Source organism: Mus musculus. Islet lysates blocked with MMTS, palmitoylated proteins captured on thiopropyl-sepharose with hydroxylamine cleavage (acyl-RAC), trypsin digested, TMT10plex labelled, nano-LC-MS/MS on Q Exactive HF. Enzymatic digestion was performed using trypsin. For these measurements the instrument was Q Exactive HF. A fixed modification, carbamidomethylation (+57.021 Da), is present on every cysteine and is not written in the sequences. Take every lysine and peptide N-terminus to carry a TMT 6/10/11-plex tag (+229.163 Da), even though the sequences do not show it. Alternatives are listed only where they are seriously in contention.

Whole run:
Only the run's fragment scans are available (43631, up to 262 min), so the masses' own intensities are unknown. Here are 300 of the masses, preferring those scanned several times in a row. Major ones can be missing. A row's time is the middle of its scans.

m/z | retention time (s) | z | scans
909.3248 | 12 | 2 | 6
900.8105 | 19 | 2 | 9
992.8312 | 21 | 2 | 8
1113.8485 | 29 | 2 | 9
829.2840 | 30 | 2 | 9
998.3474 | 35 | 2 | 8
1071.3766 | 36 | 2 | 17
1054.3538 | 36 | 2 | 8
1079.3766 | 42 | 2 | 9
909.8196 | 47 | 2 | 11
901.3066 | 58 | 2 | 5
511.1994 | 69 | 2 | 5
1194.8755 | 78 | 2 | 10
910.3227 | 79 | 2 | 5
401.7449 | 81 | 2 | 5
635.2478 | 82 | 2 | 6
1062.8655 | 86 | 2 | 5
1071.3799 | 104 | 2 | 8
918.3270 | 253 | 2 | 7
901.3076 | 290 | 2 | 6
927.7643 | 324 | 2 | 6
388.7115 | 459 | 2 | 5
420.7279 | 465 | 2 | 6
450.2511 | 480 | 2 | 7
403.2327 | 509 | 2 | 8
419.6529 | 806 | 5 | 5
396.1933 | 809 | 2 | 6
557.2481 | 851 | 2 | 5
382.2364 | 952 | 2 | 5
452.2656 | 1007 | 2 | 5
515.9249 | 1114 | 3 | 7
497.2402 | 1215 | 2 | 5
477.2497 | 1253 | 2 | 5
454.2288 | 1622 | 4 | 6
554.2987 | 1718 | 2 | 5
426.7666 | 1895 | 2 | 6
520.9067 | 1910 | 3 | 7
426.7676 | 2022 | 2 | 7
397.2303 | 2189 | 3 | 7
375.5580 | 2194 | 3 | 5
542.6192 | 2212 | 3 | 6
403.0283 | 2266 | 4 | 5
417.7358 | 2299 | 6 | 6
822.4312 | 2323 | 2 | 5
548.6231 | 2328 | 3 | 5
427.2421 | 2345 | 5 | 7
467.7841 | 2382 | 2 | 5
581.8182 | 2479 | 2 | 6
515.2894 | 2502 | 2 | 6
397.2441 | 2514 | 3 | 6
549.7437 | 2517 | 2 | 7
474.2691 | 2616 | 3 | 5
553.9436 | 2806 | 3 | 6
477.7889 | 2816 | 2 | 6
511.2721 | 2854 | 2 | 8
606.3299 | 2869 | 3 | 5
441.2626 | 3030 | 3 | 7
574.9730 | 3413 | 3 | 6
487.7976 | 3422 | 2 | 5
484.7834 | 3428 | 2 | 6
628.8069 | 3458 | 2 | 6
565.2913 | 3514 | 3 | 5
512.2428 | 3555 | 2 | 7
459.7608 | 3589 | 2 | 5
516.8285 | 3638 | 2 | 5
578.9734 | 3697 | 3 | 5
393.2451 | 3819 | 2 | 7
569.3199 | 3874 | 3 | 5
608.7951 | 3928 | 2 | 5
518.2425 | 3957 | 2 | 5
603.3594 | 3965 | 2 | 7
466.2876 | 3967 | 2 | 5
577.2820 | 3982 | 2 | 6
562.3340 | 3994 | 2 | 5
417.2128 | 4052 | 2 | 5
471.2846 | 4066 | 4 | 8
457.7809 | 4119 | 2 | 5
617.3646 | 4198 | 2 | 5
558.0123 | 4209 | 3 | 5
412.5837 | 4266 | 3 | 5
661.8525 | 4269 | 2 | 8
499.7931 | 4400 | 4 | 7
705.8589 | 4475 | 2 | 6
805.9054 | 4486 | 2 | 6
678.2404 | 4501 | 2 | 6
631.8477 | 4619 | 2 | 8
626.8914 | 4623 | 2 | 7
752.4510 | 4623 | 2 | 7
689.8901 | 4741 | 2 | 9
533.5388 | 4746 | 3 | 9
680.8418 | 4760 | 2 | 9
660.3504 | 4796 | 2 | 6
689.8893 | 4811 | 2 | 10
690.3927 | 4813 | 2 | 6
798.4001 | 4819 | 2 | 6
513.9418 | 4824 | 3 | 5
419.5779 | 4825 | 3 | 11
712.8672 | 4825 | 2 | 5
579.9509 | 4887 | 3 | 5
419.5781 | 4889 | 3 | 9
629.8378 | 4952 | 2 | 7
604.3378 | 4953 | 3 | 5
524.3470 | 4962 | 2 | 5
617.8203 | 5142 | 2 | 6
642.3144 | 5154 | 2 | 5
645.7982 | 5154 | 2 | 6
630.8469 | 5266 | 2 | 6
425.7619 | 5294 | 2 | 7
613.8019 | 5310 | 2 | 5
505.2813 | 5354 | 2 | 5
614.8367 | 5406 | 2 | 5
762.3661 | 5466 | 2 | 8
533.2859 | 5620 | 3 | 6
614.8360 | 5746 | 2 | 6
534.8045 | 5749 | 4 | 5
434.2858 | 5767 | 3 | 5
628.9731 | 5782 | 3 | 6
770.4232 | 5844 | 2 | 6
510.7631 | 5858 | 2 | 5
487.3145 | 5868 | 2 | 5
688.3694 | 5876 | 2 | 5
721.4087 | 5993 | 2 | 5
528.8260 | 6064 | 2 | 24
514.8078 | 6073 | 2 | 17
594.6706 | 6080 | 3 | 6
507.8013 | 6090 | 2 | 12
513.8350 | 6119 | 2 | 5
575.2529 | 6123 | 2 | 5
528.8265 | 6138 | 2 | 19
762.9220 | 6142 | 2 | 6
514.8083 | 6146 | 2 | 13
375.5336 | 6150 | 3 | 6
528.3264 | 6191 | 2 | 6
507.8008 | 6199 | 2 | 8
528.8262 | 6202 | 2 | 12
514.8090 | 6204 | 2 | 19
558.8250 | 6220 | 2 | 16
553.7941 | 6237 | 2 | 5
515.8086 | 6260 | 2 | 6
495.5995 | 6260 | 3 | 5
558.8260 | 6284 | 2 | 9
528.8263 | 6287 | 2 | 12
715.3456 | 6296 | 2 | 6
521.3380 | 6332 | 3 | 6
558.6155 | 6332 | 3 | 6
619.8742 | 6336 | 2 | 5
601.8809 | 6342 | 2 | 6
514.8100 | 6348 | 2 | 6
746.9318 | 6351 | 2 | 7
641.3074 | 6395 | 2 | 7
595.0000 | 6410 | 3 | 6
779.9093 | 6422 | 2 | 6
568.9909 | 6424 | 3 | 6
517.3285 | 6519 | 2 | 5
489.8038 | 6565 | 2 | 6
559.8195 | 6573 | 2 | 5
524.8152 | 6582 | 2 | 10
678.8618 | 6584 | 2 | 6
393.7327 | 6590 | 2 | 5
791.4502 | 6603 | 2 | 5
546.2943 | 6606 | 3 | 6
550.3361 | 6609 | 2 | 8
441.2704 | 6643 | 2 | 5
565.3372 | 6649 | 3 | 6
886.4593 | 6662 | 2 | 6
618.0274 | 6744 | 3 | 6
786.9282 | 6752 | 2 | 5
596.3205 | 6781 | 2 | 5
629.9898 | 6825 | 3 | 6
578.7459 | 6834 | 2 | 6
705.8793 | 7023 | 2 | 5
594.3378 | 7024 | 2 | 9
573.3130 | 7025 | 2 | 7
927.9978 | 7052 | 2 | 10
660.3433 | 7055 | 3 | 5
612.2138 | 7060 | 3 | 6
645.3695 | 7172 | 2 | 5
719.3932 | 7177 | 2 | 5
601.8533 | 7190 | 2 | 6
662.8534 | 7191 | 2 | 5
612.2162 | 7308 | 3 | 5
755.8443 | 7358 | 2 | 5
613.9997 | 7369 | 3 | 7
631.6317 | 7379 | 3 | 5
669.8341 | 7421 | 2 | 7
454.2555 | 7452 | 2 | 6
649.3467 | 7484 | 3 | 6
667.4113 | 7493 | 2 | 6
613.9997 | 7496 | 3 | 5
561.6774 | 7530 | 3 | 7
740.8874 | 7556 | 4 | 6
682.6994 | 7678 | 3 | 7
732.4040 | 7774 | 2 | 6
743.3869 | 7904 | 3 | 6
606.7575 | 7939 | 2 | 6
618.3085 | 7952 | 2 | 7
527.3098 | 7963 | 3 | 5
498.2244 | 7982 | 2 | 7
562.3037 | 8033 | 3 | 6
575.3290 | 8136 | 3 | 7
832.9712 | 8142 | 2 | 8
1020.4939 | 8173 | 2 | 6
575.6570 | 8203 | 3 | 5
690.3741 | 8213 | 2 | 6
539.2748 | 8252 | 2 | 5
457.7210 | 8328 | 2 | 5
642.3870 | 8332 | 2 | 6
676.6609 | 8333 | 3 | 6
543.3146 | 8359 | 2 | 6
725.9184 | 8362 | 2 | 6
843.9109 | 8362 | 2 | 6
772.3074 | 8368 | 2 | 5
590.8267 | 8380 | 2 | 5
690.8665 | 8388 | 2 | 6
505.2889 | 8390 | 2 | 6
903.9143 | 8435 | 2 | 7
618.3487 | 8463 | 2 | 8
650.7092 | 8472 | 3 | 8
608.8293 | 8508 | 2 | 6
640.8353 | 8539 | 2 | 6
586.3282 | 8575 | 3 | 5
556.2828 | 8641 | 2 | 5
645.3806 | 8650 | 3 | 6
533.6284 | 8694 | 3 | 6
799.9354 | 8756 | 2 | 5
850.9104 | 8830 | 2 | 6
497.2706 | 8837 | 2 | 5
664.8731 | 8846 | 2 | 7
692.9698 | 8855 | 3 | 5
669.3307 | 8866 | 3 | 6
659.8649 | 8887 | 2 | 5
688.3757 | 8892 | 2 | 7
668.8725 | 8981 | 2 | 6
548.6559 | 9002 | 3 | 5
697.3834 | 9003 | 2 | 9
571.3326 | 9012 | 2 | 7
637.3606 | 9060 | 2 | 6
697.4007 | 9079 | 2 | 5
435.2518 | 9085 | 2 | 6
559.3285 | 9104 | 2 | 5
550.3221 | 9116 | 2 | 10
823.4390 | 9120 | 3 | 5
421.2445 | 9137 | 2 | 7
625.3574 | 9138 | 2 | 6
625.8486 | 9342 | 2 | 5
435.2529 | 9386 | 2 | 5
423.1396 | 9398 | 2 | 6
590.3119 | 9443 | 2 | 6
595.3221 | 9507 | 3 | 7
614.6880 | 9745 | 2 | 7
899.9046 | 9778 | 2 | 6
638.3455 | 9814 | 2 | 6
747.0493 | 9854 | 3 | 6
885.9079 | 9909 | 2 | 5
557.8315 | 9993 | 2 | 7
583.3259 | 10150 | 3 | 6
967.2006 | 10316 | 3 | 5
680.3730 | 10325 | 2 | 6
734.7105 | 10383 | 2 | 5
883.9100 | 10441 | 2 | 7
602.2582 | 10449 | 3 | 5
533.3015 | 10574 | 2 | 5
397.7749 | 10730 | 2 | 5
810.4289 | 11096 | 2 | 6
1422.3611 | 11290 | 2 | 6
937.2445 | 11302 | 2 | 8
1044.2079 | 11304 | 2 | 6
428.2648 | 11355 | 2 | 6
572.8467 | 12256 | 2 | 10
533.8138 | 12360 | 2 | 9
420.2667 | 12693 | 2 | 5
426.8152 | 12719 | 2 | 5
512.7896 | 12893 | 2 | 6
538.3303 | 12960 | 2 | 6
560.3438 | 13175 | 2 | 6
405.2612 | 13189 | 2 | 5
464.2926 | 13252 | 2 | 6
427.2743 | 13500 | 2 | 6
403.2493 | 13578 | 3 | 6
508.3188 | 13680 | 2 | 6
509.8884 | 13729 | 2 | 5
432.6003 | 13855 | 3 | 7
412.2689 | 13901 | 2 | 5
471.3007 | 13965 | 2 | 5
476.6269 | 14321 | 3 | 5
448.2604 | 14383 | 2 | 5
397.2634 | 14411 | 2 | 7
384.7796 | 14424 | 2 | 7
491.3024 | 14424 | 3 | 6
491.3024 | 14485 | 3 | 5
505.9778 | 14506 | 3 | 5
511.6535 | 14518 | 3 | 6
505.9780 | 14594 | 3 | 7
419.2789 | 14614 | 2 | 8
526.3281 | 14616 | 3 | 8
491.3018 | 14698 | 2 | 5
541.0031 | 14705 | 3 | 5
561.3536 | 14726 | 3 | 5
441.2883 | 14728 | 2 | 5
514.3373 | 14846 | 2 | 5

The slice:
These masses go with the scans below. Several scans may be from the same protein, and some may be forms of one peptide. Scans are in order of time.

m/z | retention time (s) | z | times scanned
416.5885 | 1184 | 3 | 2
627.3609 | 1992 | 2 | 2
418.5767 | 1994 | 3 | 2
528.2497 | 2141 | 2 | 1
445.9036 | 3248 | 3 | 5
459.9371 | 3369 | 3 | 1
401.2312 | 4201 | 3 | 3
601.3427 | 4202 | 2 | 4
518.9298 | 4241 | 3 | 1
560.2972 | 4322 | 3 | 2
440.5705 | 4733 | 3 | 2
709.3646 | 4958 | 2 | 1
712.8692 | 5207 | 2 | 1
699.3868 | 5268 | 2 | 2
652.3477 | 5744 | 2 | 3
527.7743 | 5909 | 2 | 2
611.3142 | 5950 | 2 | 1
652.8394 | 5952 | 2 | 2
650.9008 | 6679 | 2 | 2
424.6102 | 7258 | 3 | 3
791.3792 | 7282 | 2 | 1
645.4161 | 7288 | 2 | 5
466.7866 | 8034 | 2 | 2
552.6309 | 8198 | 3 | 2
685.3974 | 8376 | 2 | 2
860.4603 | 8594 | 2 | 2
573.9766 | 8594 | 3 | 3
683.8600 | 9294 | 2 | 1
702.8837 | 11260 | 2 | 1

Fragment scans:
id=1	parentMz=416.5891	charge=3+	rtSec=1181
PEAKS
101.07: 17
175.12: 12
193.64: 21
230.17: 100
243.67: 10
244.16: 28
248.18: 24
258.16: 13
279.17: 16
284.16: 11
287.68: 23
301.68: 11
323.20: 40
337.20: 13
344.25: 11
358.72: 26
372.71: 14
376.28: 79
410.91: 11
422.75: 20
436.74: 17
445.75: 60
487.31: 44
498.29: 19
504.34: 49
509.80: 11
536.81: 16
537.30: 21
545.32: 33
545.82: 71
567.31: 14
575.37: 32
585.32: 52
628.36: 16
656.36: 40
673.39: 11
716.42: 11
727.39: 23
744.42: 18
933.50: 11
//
Call: RESAAQK
Probability: 99%
Protein: Ribonuclease pancreatic (Rnase1, P00683)
Ion assignments: 376.28 -> y1, 504.34 -> y2, 575.37 -> y3, 193.64 -> b1^2, 258.16 -> b2^2, 301.68 -> b3^2, 673.39 -> b4, 337.20 -> b4^2, 744.42 -> b5, 372.71 -> b5^2, 436.74 -> b6^2, 487.31 -> y2-NH3, 498.29 -> b2-NH3, 585.32 -> b3-NH3, 656.36 -> b4-NH3, 727.39 -> b5-NH3, 716.42 -> a5, 410.91 -> precursor-NH3^3, 101.07 -> Q immonium, 230.17 -> cleaved tag

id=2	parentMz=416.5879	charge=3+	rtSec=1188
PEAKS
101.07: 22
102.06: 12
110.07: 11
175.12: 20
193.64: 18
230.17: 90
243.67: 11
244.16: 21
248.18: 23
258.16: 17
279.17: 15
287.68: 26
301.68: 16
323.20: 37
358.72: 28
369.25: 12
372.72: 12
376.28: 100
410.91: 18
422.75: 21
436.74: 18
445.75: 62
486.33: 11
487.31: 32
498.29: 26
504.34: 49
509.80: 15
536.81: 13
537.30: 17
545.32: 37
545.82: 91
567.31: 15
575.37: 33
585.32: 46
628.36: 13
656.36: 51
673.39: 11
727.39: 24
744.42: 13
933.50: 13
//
Same precursor as scan 1 and at about the same time. Shared peaks include scan 1's b3^2, b4, b5, b5^2, b6^2, y1, y2 and y3.
Call: RESAAQK
Probability: 99%
Protein: Ribonuclease pancreatic (Rnase1, P00683)
Ion assignments: 376.28 -> y1, 504.34 -> y2, 575.37 -> y3, 193.64 -> b1^2, 258.16 -> b2^2, 301.68 -> b3^2, 673.39 -> b4, 744.42 -> b5, 372.72 -> b5^2, 436.74 -> b6^2, 486.33 -> y2-H2O, 487.31 -> y2-NH3, 498.29 -> b2-NH3, 585.32 -> b3-NH3, 656.36 -> b4-NH3, 727.39 -> b5-NH3, 410.91 -> precursor-NH3^3, 101.07 -> Q immonium, 102.06 -> E immonium, 230.17 -> cleaved tag

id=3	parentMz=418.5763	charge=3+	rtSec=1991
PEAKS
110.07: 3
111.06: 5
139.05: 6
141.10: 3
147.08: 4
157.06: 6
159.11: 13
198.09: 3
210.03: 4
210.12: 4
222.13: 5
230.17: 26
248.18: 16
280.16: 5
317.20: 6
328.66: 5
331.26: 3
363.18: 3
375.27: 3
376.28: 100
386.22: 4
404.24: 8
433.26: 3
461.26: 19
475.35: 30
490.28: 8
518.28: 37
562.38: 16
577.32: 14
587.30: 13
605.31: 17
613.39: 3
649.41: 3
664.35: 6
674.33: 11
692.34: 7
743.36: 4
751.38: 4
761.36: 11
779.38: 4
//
Call: SSGGSSSVK
Probability: 99%
Ion assignments: 376.28 -> y1, 475.35 -> y2, 562.38 -> y3, 649.41 -> y4, 317.20 -> b1, 404.24 -> b2, 461.26 -> b3, 518.28 -> b4, 605.31 -> b5, 692.34 -> b6, 779.38 -> b7, 386.22 -> b2-H2O, 587.30 -> b5-H2O, 674.33 -> b6-H2O, 761.36 -> b7-H2O, 433.26 -> a3, 490.28 -> a4, 577.32 -> a5, 664.35 -> a6, 751.38 -> a7, 230.17 -> cleaved tag

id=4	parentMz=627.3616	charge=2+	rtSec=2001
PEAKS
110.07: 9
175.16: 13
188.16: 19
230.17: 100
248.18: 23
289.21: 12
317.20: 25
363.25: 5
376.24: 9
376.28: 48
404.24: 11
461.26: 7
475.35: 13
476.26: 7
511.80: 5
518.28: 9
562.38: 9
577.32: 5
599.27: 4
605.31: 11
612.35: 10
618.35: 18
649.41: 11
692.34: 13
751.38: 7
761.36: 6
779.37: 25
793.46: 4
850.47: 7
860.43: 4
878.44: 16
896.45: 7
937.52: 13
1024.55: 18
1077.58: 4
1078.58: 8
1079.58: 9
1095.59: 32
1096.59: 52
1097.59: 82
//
Same neutral mass as scan 3, at another charge and at about the same time. Recurring here: that scan's b4, b5, b6, b7, y1, y2, y3 and y4.
Call: SSGGSSSVK
Probability: 99%
Ion assignments: 376.28 -> y1, 475.35 -> y2, 562.38 -> y3, 649.41 -> y4, 793.46 -> y6, 937.52 -> y8, 317.20 -> b1, 404.24 -> b2, 461.26 -> b3, 518.28 -> b4, 605.31 -> b5, 692.34 -> b6, 779.37 -> b7, 878.44 -> b8, 761.36 -> b7-H2O, 860.43 -> b8-H2O, 289.21 -> a1, 376.24 -> a2, 577.32 -> a5, 751.38 -> a7, 618.35 -> precursor-H2O^2, 230.17 -> cleaved tag

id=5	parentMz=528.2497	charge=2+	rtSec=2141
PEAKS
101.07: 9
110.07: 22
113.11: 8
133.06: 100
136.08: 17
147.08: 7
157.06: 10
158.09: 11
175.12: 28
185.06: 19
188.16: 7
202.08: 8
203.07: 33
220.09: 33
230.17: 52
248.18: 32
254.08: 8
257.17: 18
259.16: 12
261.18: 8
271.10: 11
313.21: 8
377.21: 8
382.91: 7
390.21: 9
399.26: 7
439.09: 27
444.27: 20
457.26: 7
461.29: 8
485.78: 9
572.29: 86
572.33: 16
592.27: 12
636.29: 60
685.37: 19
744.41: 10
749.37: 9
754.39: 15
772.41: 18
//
Call: M[+15.9949]SGDLSSN
Probability: 99%
Ion assignments: 133.06 -> y1, 220.09 -> y2, 377.21 -> b1, 636.29 -> b4, 749.37 -> b5, 202.08 -> y2-H2O, 203.07 -> y2-NH3, 457.26 -> b3-CH4SO, 572.29 -> b4-CH4SO, 685.37 -> b5-CH4SO, 772.41 -> b6-CH4SO, 230.17 -> cleaved tag

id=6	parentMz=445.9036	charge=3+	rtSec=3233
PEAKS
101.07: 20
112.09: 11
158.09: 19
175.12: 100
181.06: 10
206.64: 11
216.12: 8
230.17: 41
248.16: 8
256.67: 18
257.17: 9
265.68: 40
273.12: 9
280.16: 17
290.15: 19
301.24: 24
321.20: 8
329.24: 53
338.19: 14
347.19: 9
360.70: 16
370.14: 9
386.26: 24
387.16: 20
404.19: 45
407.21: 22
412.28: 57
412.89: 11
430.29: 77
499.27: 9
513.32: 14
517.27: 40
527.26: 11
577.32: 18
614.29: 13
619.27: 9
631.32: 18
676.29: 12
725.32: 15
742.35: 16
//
Call: VTM[+15.9949]QNLNDR
Probability: 99%
Ion assignments: 175.12 -> y1, 290.15 -> y2, 404.19 -> y3, 517.27 -> y4, 631.32 -> y5, 329.24 -> b1, 430.29 -> b2, 577.32 -> b3, 158.09 -> y1-NH3, 273.12 -> y2-NH3, 387.16 -> y3-NH3, 614.29 -> y5-NH3, 742.35 -> y6-NH3, 412.28 -> b2-H2O, 513.32 -> b3-CH4SO, 301.24 -> a1, 101.07 -> Q immonium, 112.09 -> R-NH3 immonium, 230.17 -> cleaved tag

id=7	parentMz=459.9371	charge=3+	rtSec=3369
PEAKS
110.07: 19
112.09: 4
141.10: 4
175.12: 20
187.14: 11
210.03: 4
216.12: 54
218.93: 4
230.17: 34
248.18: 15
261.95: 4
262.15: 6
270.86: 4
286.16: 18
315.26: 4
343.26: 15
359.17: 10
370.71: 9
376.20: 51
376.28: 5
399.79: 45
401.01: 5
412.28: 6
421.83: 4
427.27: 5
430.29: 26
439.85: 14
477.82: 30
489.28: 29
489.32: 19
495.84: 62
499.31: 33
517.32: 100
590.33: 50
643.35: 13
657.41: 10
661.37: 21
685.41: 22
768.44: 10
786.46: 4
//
Call: none found

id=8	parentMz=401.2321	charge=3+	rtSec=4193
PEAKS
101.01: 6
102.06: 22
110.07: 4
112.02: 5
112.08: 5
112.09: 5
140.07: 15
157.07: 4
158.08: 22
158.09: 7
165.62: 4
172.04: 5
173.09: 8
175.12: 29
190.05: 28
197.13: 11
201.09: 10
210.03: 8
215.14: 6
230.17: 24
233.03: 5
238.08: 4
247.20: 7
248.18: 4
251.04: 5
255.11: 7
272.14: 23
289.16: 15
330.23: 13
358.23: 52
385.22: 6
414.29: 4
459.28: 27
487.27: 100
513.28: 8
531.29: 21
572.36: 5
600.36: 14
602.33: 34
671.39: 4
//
Call: QEIAEINR
Probability: 99%
Ion assignments: 175.12 -> y1, 289.16 -> y2, 531.29 -> y4, 602.33 -> y5, 358.23 -> b1, 487.27 -> b2, 600.36 -> b3, 671.39 -> b4, 158.09 -> y1-NH3, 272.14 -> y2-NH3, 385.22 -> y3-NH3, 513.28 -> y4-H2O, 330.23 -> a1, 459.28 -> a2, 572.36 -> a3, 173.09 -> internal-AE-CO, 201.09 -> internal-AE, 102.06 -> E immonium, 112.09 -> R-NH3 immonium, 230.17 -> cleaved tag

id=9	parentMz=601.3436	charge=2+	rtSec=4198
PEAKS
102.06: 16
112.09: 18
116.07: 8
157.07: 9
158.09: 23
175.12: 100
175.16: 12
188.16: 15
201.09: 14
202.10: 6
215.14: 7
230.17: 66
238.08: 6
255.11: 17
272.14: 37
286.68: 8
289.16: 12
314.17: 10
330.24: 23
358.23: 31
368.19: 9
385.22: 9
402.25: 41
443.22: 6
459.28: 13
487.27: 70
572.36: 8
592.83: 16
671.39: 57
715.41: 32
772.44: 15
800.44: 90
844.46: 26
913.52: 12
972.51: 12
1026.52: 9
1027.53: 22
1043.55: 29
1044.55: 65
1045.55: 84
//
The same neutral mass as scan 8, at another charge and at about the same time. The peaks in common include that scan's b1, b2, b4, y1 and y2.
Call: QEIAEINR
Probability: 98%
Ion assignments: 175.12 -> y1, 289.16 -> y2, 402.25 -> y3, 715.41 -> y6, 844.46 -> y7, 358.23 -> b1, 487.27 -> b2, 671.39 -> b4, 800.44 -> b5, 913.52 -> b6, 158.09 -> y1-NH3, 272.14 -> y2-NH3, 385.22 -> y3-NH3, 330.24 -> a1, 459.28 -> a2, 572.36 -> a3, 772.44 -> a5, 592.83 -> precursor-NH3^2, 201.09 -> internal-AE, 314.17 -> internal-EIA, 443.22 -> internal-EIAE, 102.06 -> E immonium, 112.09 -> R-NH3 immonium, 230.17 -> cleaved tag

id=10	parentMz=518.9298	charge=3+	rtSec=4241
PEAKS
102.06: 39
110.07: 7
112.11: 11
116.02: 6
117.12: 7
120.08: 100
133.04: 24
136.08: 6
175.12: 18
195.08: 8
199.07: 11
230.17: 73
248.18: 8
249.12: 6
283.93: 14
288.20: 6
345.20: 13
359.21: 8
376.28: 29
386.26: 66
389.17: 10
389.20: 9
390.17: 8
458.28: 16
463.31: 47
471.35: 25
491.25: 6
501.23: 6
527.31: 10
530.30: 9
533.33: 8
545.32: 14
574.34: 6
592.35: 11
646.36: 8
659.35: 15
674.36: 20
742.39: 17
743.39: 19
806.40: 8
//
Call: DLSECEESK
Probability: 99%
Protein: Glucagon-like peptide 1 receptor (Glp1r, O35659)
Ion assignments: 376.28 -> y1, 463.31 -> y2, 592.35 -> y3, 345.20 -> b1, 458.28 -> b2, 545.32 -> b3, 674.36 -> b4, 574.34 -> y3-H2O, 527.31 -> b3-H2O, 646.36 -> a4, 102.06 -> E immonium, 133.04 -> C(cam) immonium, 230.17 -> cleaved tag

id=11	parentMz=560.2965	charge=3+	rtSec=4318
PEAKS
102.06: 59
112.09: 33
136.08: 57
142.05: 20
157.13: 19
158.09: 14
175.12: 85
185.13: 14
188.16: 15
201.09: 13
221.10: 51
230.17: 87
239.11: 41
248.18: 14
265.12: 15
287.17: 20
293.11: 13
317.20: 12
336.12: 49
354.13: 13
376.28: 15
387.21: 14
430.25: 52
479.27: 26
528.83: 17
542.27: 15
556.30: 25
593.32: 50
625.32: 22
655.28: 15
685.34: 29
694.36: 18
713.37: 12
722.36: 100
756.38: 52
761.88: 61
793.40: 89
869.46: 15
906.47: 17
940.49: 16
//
Call: AEYEALAEQNRR
Probability: 99%
Ion assignments: 175.12 -> y1, 287.17 -> y4^2, 387.21 -> y6^2, 479.27 -> y8^2, 625.32 -> y10^2, 430.25 -> b2, 593.32 -> b3, 722.36 -> b4, 793.40 -> b5, 906.47 -> b6, 158.09 -> y1-NH3, 556.30 -> y4-NH3, 685.34 -> y5-NH3, 756.38 -> y6-NH3, 869.46 -> y7-NH3, 940.49 -> y8-NH3, 694.36 -> a4, 157.13 -> internal-AL-CO, 185.13 -> internal-AL, 201.09 -> internal-EA, 265.12 -> internal-EY-CO, 293.11 -> internal-EY, 102.06 -> E immonium, 112.09 -> R-NH3 immonium, 136.08 -> Y immonium, 230.17 -> cleaved tag

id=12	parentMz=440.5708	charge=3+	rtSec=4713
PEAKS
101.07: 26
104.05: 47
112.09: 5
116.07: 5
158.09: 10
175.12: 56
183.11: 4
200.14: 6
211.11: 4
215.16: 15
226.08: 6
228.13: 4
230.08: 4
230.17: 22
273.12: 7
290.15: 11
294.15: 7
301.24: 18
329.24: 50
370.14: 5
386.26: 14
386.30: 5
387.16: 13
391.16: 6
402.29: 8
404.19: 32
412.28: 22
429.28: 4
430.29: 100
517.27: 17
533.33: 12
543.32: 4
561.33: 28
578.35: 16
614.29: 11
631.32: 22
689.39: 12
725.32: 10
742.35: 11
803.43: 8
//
Against scan 6, the neutral mass is about 16.00 Da lighter. Recurring here: that scan's b1, b2, y1, y2, y3, y4 and y5. Moved by the same mass: that scan's b3 to 561.33.
Call: VTMQNLNDR
Probability: 99%
Ion assignments: 175.12 -> y1, 290.15 -> y2, 404.19 -> y3, 517.27 -> y4, 631.32 -> y5, 329.24 -> b1, 430.29 -> b2, 561.33 -> b3, 689.39 -> b4, 803.43 -> b5, 158.09 -> y1-NH3, 273.12 -> y2-NH3, 387.16 -> y3-NH3, 614.29 -> y5-NH3, 742.35 -> y6-NH3, 412.28 -> b2-H2O, 543.32 -> b3-H2O, 301.24 -> a1, 402.29 -> a2, 533.33 -> a3, 200.14 -> internal-NL-CO, 228.13 -> internal-NL, 230.08 -> internal-ND, 101.07 -> Q immonium, 104.05 -> M immonium, 112.09 -> R-NH3 immonium, 230.17 -> cleaved tag

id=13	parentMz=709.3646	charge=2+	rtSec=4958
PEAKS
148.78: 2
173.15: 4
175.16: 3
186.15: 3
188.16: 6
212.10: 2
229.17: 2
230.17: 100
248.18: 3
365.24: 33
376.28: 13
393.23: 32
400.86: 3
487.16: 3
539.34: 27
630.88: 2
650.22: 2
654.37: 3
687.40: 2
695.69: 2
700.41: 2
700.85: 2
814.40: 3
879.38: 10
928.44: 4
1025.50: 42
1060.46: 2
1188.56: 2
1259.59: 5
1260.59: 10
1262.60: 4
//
Call: YPNCDYK
Probability: 99%
Protein: Ribonuclease pancreatic (Rnase1, P00683)
Ion assignments: 376.28 -> y1, 539.34 -> y2, 654.37 -> y3, 814.40 -> y4, 928.44 -> y5, 1025.50 -> y6, 393.23 -> b1, 879.38 -> b5, 365.24 -> a1, 700.85 -> precursor-NH3^2, 212.10 -> internal-PN, 487.16 -> internal-PNCD, 650.22 -> internal-PNCDY, 230.17 -> cleaved tag

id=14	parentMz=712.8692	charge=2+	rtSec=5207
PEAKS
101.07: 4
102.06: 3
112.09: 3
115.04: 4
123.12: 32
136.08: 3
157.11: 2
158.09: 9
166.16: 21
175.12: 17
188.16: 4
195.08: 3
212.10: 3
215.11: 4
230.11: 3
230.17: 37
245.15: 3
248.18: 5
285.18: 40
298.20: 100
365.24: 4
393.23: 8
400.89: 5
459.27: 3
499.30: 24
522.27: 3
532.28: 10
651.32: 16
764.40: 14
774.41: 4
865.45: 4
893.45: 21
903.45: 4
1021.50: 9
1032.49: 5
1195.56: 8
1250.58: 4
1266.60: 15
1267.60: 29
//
Call: YEELQ[+0.9840]QTAGR
Probability: 99%
Ion assignments: 175.12 -> y1, 532.28 -> y5, 774.41 -> y7, 903.45 -> y8, 1032.49 -> y9, 393.23 -> b1, 522.27 -> b2, 651.32 -> b3, 764.40 -> b4, 893.45 -> b5, 1021.50 -> b6, 157.11 -> y1-H2O, 158.09 -> y1-NH3, 215.11 -> y2-NH3, 365.24 -> a1, 865.45 -> a5, 212.10 -> internal-TAG-H2O, 230.11 -> internal-TAG, 101.07 -> Q immonium, 102.06 -> E immonium, 112.09 -> R-NH3 immonium, 136.08 -> Y immonium, 230.17 -> cleaved tag

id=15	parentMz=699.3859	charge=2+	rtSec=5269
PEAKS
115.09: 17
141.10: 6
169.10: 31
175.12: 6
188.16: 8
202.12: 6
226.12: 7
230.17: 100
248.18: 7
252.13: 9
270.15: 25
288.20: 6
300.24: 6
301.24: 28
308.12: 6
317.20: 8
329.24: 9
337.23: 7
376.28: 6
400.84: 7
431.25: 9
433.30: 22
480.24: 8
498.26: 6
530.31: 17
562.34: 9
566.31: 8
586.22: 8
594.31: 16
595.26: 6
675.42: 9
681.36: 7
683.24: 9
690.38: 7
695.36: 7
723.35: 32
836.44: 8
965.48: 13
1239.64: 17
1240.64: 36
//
Call: SNYELEGK
Probability: 99%
Ion assignments: 376.28 -> y1, 433.30 -> y2, 562.34 -> y3, 675.42 -> y4, 317.20 -> b1, 431.25 -> b2, 594.31 -> b3, 723.35 -> b4, 836.44 -> b5, 965.48 -> b6, 566.31 -> a3, 695.36 -> a4, 690.38 -> precursor-H2O^2, 230.17 -> cleaved tag

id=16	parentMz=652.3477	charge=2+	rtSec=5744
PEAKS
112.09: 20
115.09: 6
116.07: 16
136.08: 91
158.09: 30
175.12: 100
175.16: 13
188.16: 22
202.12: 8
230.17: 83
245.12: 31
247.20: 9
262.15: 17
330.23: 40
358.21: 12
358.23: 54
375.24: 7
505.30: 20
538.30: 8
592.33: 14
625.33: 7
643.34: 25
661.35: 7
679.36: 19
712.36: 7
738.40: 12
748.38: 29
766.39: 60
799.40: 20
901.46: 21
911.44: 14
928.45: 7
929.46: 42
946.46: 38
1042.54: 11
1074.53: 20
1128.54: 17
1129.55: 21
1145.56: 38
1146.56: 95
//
Call: QFSSSYLSR
Probability: 99%
Ion assignments: 175.12 -> y1, 262.15 -> y2, 375.24 -> y3, 538.30 -> y4, 625.33 -> y5, 712.36 -> y6, 799.40 -> y7, 946.46 -> y8, 358.23 -> b1, 505.30 -> b2, 592.33 -> b3, 679.36 -> b4, 766.39 -> b5, 929.46 -> b6, 1042.54 -> b7, 158.09 -> y1-NH3, 245.12 -> y2-NH3, 358.21 -> y3-NH3, 928.45 -> y8-H2O, 661.35 -> b4-H2O, 748.38 -> b5-H2O, 911.44 -> b6-H2O, 330.23 -> a1, 738.40 -> a5, 901.46 -> a6, 643.34 -> precursor-H2O^2, 112.09 -> R-NH3 immonium, 136.08 -> Y immonium, 230.17 -> cleaved tag

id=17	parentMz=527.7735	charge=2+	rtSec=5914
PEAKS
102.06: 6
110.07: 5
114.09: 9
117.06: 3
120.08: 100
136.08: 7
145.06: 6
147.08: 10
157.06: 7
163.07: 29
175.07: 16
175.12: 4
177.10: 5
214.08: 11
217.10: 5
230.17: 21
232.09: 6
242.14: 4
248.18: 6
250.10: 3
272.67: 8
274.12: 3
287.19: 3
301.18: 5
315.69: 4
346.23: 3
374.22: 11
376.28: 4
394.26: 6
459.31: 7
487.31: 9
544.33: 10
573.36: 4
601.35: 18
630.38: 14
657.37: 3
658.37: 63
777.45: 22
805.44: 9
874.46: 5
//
Call: GSLGGGFSSG
Probability: 99%
Ion assignments: 163.07 -> y2, 250.10 -> y3, 287.19 -> b1, 374.22 -> b2, 487.31 -> b3, 544.33 -> b4, 601.35 -> b5, 658.37 -> b6, 805.44 -> b7, 145.06 -> y2-H2O, 232.09 -> y3-H2O, 874.46 -> b8-H2O, 346.23 -> a2, 459.31 -> a3, 573.36 -> a5, 630.38 -> a6, 777.45 -> a7, 147.08 -> internal-SS-CO, 157.06 -> internal-SS-H2O, 175.07 -> internal-SS, 120.08 -> F immonium, 230.17 -> cleaved tag

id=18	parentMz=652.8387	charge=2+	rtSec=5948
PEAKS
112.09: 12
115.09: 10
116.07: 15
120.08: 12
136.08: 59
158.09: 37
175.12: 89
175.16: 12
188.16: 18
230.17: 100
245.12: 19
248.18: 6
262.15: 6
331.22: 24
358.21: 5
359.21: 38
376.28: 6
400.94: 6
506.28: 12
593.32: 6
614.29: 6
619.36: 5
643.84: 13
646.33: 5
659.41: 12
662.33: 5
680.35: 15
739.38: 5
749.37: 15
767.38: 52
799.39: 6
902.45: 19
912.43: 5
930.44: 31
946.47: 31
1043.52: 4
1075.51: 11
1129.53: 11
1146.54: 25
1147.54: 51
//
Relative to scan 16, the neutral mass is about 0.98 Da heavier. Recurring here: scan 16's y1, y2, y7 and y8. Moved by the same mass: scan 16's b1 to 359.21, b2 to 506.28, b3 to 593.32, b4 to 680.35, b5 to 767.38.
Call: Q[+0.9840]FSSSYLSR
Probability: 99%
Ion assignments: 175.12 -> y1, 262.15 -> y2, 799.39 -> y7, 946.47 -> y8, 359.21 -> b1, 506.28 -> b2, 593.32 -> b3, 680.35 -> b4, 767.38 -> b5, 930.44 -> b6, 1043.52 -> b7, 158.09 -> y1-NH3, 245.12 -> y2-NH3, 358.21 -> y3-NH3, 662.33 -> b4-H2O, 749.37 -> b5-H2O, 912.43 -> b6-H2O, 331.22 -> a1, 739.38 -> a5, 902.45 -> a6, 643.84 -> precursor-H2O^2, 112.09 -> R-NH3 immonium, 120.08 -> F immonium, 136.08 -> Y immonium, 230.17 -> cleaved tag

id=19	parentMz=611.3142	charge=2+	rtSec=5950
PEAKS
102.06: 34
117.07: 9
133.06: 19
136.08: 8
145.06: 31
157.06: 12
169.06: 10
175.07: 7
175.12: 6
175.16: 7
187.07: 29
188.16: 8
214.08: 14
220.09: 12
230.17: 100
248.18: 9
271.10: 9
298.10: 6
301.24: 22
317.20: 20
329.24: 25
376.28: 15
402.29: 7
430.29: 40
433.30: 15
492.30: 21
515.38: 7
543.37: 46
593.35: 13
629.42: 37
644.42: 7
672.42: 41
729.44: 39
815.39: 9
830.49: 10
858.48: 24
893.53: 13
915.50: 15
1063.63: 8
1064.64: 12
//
Call: SLLEGEGSSGG
Probability: 99%
Ion assignments: 133.06 -> y2, 220.09 -> y3, 317.20 -> b1, 430.29 -> b2, 543.37 -> b3, 672.42 -> b4, 729.44 -> b5, 858.48 -> b6, 915.50 -> b7, 402.29 -> a2, 515.38 -> a3, 644.42 -> a4, 830.49 -> a6, 102.06 -> E immonium, 230.17 -> cleaved tag

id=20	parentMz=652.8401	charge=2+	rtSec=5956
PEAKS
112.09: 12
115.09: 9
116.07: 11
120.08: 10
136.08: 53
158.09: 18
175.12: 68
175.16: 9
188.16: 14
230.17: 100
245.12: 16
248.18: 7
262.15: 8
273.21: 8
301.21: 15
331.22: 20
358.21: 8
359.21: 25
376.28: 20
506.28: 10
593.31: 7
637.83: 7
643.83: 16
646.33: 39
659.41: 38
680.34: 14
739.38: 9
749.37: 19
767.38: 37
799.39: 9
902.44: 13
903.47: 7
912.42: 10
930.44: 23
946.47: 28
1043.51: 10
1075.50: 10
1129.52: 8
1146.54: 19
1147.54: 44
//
The same precursor as scan 18 and at about the same time. Shared peaks include scan 18's b4, b5, b6, b7, y1, y2, y7 and y8.
Call: Q[+0.9840]FSSSYLSR
Probability: 99%
Ion assignments: 175.12 -> y1, 262.15 -> y2, 799.39 -> y7, 946.47 -> y8, 359.21 -> b1, 506.28 -> b2, 593.31 -> b3, 680.34 -> b4, 767.38 -> b5, 930.44 -> b6, 1043.51 -> b7, 158.09 -> y1-NH3, 245.12 -> y2-NH3, 358.21 -> y3-NH3, 749.37 -> b5-H2O, 912.42 -> b6-H2O, 331.22 -> a1, 739.38 -> a5, 902.44 -> a6, 643.83 -> precursor-H2O^2, 112.09 -> R-NH3 immonium, 120.08 -> F immonium, 136.08 -> Y immonium, 230.17 -> cleaved tag

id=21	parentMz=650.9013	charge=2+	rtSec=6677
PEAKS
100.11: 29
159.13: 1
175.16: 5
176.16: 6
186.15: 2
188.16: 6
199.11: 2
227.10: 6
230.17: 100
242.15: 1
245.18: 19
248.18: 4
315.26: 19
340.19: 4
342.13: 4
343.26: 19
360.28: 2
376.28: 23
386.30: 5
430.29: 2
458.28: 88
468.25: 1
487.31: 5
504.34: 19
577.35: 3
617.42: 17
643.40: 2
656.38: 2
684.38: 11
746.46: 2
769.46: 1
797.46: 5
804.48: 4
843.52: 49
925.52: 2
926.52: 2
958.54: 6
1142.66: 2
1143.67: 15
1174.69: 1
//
Call: LDPEIQK
Probability: 50%
Runners-up: IDPEIQK (50%)
The I/L forms fit the peaks equally well.
Ion assignments under the best match: 376.28 -> y1, 504.34 -> y2, 617.42 -> y3, 746.46 -> y4, 843.52 -> y5, 958.54 -> y6, 343.26 -> b1, 458.28 -> b2, 684.38 -> b4, 797.46 -> b5, 925.52 -> b6, 487.31 -> y2-NH3, 315.26 -> a1, 430.29 -> a2, 656.38 -> a4, 199.11 -> internal-PE-CO, 227.10 -> internal-PE, 242.15 -> internal-IQ, 340.19 -> internal-PEI, 342.13 -> internal-DPE, 468.25 -> internal-PEIQ, 230.17 -> cleaved tag, 926.52 -> b6+i

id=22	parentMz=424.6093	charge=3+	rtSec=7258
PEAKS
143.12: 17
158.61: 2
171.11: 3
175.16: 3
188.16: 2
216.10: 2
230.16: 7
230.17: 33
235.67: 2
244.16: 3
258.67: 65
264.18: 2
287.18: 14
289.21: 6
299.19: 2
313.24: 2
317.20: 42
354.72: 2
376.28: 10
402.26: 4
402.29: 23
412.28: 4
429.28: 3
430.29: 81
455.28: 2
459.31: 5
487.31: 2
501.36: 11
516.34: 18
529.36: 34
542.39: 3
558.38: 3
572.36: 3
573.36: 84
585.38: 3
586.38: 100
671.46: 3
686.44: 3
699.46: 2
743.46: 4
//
Call: SLVGLGGT[-18.0106]K
Probability: 90%
Ion assignments: 376.28 -> y1, 459.31 -> y2, 230.16 -> y2^2, 516.34 -> y3, 258.67 -> y3^2, 573.36 -> y4, 287.18 -> y4^2, 686.44 -> y5, 743.46 -> y6, 317.20 -> b1, 430.29 -> b2, 529.36 -> b3, 586.38 -> b4, 699.46 -> b5, 412.28 -> b2-H2O, 289.21 -> a1, 402.29 -> a2, 501.36 -> a3, 558.38 -> a4, 671.46 -> a5, 143.12 -> internal-GL-CO, 171.11 -> internal-GL, 230.17 -> cleaved tag

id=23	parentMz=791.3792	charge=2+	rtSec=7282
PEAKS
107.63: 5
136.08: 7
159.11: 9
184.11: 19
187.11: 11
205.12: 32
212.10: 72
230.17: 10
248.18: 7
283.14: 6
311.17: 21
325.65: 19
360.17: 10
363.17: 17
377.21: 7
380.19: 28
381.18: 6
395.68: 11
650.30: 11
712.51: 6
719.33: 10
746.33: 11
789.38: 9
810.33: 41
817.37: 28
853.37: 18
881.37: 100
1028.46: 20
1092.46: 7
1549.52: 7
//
Call: M[+15.9949]SGECAPNVSVSV
Probability: 99%
Ion assignments: 205.12 -> y2, 377.21 -> b1, 650.30 -> b4, 810.33 -> b5, 881.37 -> b6, 1092.46 -> b8, 187.11 -> y2-H2O, 746.33 -> b5-CH4SO, 817.37 -> b6-CH4SO, 1028.46 -> b8-CH4SO, 853.37 -> a6, 283.14 -> internal-APN, 311.17 -> internal-PNV, 230.17 -> cleaved tag

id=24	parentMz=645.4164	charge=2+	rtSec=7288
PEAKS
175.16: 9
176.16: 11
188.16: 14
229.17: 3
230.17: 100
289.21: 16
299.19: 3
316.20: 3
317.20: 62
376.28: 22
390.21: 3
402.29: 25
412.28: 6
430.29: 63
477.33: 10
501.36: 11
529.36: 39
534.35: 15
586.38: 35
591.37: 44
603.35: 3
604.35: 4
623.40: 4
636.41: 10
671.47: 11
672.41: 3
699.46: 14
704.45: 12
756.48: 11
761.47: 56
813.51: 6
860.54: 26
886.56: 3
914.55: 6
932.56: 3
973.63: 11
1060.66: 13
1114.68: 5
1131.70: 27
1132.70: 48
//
Against scan 22, this peptide measures about 18.01 Da heavier. Recurring here: that scan's b1, b2, b3, b4, b5 and y1. Moved by the same mass: scan 22's y2 to 477.33, y3 to 534.35, y4 to 591.37, y5 to 704.45, y6 to 761.47.
Call: SLVGLGGTK
Probability: 99%
Ion assignments: 376.28 -> y1, 477.33 -> y2, 534.35 -> y3, 591.37 -> y4, 704.45 -> y5, 761.47 -> y6, 860.54 -> y7, 973.63 -> y8, 317.20 -> b1, 430.29 -> b2, 529.36 -> b3, 586.38 -> b4, 699.46 -> b5, 756.48 -> b6, 813.51 -> b7, 914.55 -> b8, 412.28 -> b2-H2O, 289.21 -> a1, 402.29 -> a2, 501.36 -> a3, 671.47 -> a5, 886.56 -> a8, 636.41 -> precursor-H2O^2, 230.17 -> cleaved tag

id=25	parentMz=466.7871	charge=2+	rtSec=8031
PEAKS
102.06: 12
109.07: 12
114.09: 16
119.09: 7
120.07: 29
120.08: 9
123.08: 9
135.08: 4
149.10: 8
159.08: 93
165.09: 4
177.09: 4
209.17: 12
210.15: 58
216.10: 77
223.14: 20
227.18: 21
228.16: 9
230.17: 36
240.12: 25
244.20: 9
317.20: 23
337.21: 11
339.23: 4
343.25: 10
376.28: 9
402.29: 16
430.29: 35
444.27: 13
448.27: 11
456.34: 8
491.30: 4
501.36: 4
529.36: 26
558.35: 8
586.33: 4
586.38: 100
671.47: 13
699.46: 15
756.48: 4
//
Relative to scan 24, this peptide measures about 357.26 Da lighter. Recurring here: scan 24's b1, b2, b3, b4, b5 and b6. Moved by the same mass: scan 24's y2 to 120.07 (y1 here), y3 to 177.09 (y2 here).
Call: SLVGLGGT
Probability: 99%
Ion assignments: 120.07 -> y1, 177.09 -> y2, 317.20 -> b1, 430.29 -> b2, 529.36 -> b3, 586.38 -> b4, 699.46 -> b5, 756.48 -> b6, 102.06 -> y1-H2O, 159.08 -> y2-H2O, 216.10 -> y3-H2O, 402.29 -> a2, 501.36 -> a3, 671.47 -> a5, 230.17 -> cleaved tag

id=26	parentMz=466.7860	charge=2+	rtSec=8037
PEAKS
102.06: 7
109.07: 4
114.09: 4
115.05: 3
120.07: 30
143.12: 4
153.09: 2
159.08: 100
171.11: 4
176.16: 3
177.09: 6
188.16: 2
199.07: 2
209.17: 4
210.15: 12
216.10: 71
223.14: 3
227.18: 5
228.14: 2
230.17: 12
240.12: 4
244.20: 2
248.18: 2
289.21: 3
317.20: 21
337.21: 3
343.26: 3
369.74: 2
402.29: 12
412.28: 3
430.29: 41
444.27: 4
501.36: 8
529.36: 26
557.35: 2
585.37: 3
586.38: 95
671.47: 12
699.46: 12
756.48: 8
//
Same precursor as scan 25 and at about the same time. The peaks in common include scan 25's b1, b2, b3, b4, b5, b6, y1 and y2.
Call: SLVGLGGT
Probability: 99%
Ion assignments: 120.07 -> y1, 177.09 -> y2, 317.20 -> b1, 430.29 -> b2, 529.36 -> b3, 586.38 -> b4, 699.46 -> b5, 756.48 -> b6, 102.06 -> y1-H2O, 159.08 -> y2-H2O, 216.10 -> y3-H2O, 412.28 -> b2-H2O, 289.21 -> a1, 402.29 -> a2, 501.36 -> a3, 671.47 -> a5, 115.05 -> internal-GG, 143.12 -> internal-GL-CO, 171.11 -> internal-GL, 228.14 -> internal-GLG, 230.17 -> cleaved tag

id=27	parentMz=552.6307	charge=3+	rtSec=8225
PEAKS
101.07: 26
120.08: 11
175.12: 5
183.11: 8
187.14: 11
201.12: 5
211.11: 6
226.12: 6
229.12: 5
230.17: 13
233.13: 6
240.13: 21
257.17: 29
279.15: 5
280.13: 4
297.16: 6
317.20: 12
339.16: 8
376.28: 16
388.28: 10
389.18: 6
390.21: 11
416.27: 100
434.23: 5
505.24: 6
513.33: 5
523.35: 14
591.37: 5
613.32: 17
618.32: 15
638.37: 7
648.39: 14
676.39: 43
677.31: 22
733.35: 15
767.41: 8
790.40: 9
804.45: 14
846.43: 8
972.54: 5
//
Call: GM[+15.9949]QDLVEDFK
Probability: 99%
Ion assignments: 376.28 -> y1, 523.35 -> y2, 638.37 -> y3, 767.41 -> y4, 434.23 -> b2, 677.31 -> b4, 790.40 -> b5, 613.32 -> b4-CH4SO, 101.07 -> Q immonium, 120.08 -> F immonium, 230.17 -> cleaved tag

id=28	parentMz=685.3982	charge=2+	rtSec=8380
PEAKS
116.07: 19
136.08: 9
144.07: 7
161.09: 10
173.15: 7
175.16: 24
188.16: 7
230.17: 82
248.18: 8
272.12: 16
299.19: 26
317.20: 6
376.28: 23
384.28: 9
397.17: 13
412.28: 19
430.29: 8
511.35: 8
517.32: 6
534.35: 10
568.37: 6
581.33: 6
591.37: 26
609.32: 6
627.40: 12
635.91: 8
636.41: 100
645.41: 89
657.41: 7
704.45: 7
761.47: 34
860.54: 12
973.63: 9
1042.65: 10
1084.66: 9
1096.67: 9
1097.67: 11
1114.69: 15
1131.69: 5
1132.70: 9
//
Against scan 24, the neutral mass is about 79.96 Da heavier. The peaks in common include scan 24's y1, y3, y4, y5, y6, y7 and y8. Shifted by that mass: scan 24's b1 to 397.17, b3 to 609.32.
Call: S[+79.9663]LVGLGGTK
Probability: 99%
Ion assignments: 376.28 -> y1, 534.35 -> y3, 591.37 -> y4, 704.45 -> y5, 761.47 -> y6, 860.54 -> y7, 973.63 -> y8, 397.17 -> b1, 609.32 -> b3, 517.32 -> y3-NH3, 412.28 -> b2-H3PO4, 511.35 -> b3-H3PO4, 568.37 -> b4-H3PO4, 581.33 -> a3, 636.41 -> precursor-H3PO4^2, 230.17 -> cleaved tag

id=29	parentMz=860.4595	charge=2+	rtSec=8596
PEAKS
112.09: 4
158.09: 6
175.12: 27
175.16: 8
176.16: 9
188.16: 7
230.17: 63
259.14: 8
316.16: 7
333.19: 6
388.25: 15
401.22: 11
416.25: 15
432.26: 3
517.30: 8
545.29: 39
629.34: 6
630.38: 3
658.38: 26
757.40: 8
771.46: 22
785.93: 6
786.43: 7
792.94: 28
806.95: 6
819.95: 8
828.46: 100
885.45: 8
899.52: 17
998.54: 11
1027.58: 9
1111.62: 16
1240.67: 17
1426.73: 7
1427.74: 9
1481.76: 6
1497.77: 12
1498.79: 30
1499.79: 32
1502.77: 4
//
Call: WELLQQM[+15.9949]NVGTR
Probability: 99%
Ion assignments: 175.12 -> y1, 333.19 -> y3, 432.26 -> y4, 416.25 -> b1, 545.29 -> b2, 658.38 -> b3, 771.46 -> b4, 899.52 -> b5, 1027.58 -> b6, 158.09 -> y1-NH3, 259.14 -> y2-NH3, 316.16 -> y3-NH3, 629.34 -> y6-CH4SO, 757.40 -> y7-CH4SO, 885.45 -> y8-CH4SO, 998.54 -> y9-CH4SO, 1111.62 -> y10-CH4SO, 1240.67 -> y11-CH4SO, 1426.73 -> b10-H2O, 388.25 -> a1, 517.30 -> a2, 630.38 -> a3, 828.46 -> precursor-CH4SO^2, 112.09 -> R-NH3 immonium, 230.17 -> cleaved tag, 1427.74 -> b10-H2O+i

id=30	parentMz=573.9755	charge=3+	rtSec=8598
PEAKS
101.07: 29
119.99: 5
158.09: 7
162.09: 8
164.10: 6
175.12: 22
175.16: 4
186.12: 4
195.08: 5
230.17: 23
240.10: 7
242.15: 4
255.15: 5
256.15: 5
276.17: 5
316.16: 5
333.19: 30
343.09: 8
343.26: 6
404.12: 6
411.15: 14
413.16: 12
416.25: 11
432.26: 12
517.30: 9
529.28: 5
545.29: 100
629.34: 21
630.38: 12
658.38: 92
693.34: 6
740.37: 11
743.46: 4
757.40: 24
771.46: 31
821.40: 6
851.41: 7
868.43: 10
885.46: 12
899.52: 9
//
The same neutral mass as scan 29, in a different charge state and at about the same time. Recurring here: scan 29's b1, b2, b3, b4, b5, y1, y3 and y4.
Call: WELLQQM[+15.9949]NVGTR
Probability: 99%
Ion assignments: 175.12 -> y1, 276.17 -> y2, 333.19 -> y3, 432.26 -> y4, 693.34 -> y6, 821.40 -> y7, 416.25 -> b1, 545.29 -> b2, 658.38 -> b3, 771.46 -> b4, 899.52 -> b5, 158.09 -> y1-NH3, 316.16 -> y3-NH3, 529.28 -> y5-NH3, 629.34 -> y6-CH4SO, 757.40 -> y7-CH4SO, 885.46 -> y8-CH4SO, 517.30 -> a2, 630.38 -> a3, 743.46 -> a4, 242.15 -> internal-LQ, 101.07 -> Q immonium, 230.17 -> cleaved tag

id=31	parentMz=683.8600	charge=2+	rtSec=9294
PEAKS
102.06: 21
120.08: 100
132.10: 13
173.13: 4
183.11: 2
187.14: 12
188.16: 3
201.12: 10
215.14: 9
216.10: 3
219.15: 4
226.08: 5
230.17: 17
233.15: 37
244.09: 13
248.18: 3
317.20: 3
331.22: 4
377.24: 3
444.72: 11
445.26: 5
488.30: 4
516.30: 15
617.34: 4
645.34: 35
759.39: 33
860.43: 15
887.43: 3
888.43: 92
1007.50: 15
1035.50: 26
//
Call: TNAENEFVTI
Probability: 99%
Ion assignments: 132.10 -> y1, 233.15 -> y2, 331.22 -> b1, 445.26 -> b2, 516.30 -> b3, 645.34 -> b4, 759.39 -> b5, 888.43 -> b6, 1035.50 -> b7, 215.14 -> y2-H2O, 488.30 -> a3, 617.34 -> a4, 860.43 -> a6, 1007.50 -> a7, 173.13 -> internal-VT-CO, 183.11 -> internal-VT-H2O, 201.12 -> internal-VT, 216.10 -> internal-EN-CO, 226.08 -> internal-EN-H2O, 244.09 -> internal-EN, 102.06 -> E immonium, 120.08 -> F immonium, 230.17 -> cleaved tag

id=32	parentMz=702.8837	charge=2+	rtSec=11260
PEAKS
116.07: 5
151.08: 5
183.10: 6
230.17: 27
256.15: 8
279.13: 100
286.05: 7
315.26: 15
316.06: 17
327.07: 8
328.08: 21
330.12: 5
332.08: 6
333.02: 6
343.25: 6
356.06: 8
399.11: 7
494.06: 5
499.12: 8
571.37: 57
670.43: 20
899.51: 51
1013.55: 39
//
Call: ILDVNDNIPY
Probability: 99%
Ion assignments: 279.13 -> y2, 343.25 -> b1, 571.37 -> b3, 670.43 -> b4, 899.51 -> b6, 1013.55 -> b7, 315.26 -> a1, 230.17 -> cleaved tag

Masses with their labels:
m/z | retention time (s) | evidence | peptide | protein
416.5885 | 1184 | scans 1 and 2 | RESAAQK | Rnase1
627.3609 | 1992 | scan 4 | SSGGSSSVK | -
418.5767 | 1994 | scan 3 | SSGGSSSVK | -
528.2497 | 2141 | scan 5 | M[+15.9949]SGDLSSN | -
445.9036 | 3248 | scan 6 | VTM[+15.9949]QNLNDR | -
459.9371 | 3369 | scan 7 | unassigned | -
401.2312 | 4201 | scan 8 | QEIAEINR | -
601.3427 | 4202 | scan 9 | QEIAEINR | -
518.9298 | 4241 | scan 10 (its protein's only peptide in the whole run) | DLSECEESK | Glp1r (rests on one peptide)
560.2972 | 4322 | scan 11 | AEYEALAEQNRR | -
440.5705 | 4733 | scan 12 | VTMQNLNDR | -
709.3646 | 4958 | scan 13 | YPNCDYK | Rnase1
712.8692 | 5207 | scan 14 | YEELQ[+0.9840]QTAGR | -
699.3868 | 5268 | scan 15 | SNYELEGK | -
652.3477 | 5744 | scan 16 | QFSSSYLSR | -
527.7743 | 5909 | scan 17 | GSLGGGFSSG | -
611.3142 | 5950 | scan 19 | SLLEGEGSSGG | -
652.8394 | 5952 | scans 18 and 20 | Q[+0.9840]FSSSYLSR | -
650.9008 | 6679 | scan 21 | LDPEIQK (I or L uncertain) | -
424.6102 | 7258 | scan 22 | SLVGLGGT[-18.0106]K | -
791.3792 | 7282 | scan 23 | M[+15.9949]SGECAPNVSVSV | -
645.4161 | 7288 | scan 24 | SLVGLGGTK | -
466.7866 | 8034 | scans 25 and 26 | SLVGLGGT | -
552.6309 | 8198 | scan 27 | GM[+15.9949]QDLVEDFK | -
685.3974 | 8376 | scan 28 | S[+79.9663]LVGLGGTK | -
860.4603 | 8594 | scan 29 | WELLQQM[+15.9949]NVGTR | -
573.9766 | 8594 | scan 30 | WELLQQM[+15.9949]NVGTR | -
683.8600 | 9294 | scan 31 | TNAENEFVTI | -
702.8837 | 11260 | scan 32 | ILDVNDNIPY | -

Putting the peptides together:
- Scans 1, 2 and 13: 2 peptides of Ribonuclease pancreatic (Rnase1, P00683). These scans cover residues 26-32 and 117-123 of its 149 residues.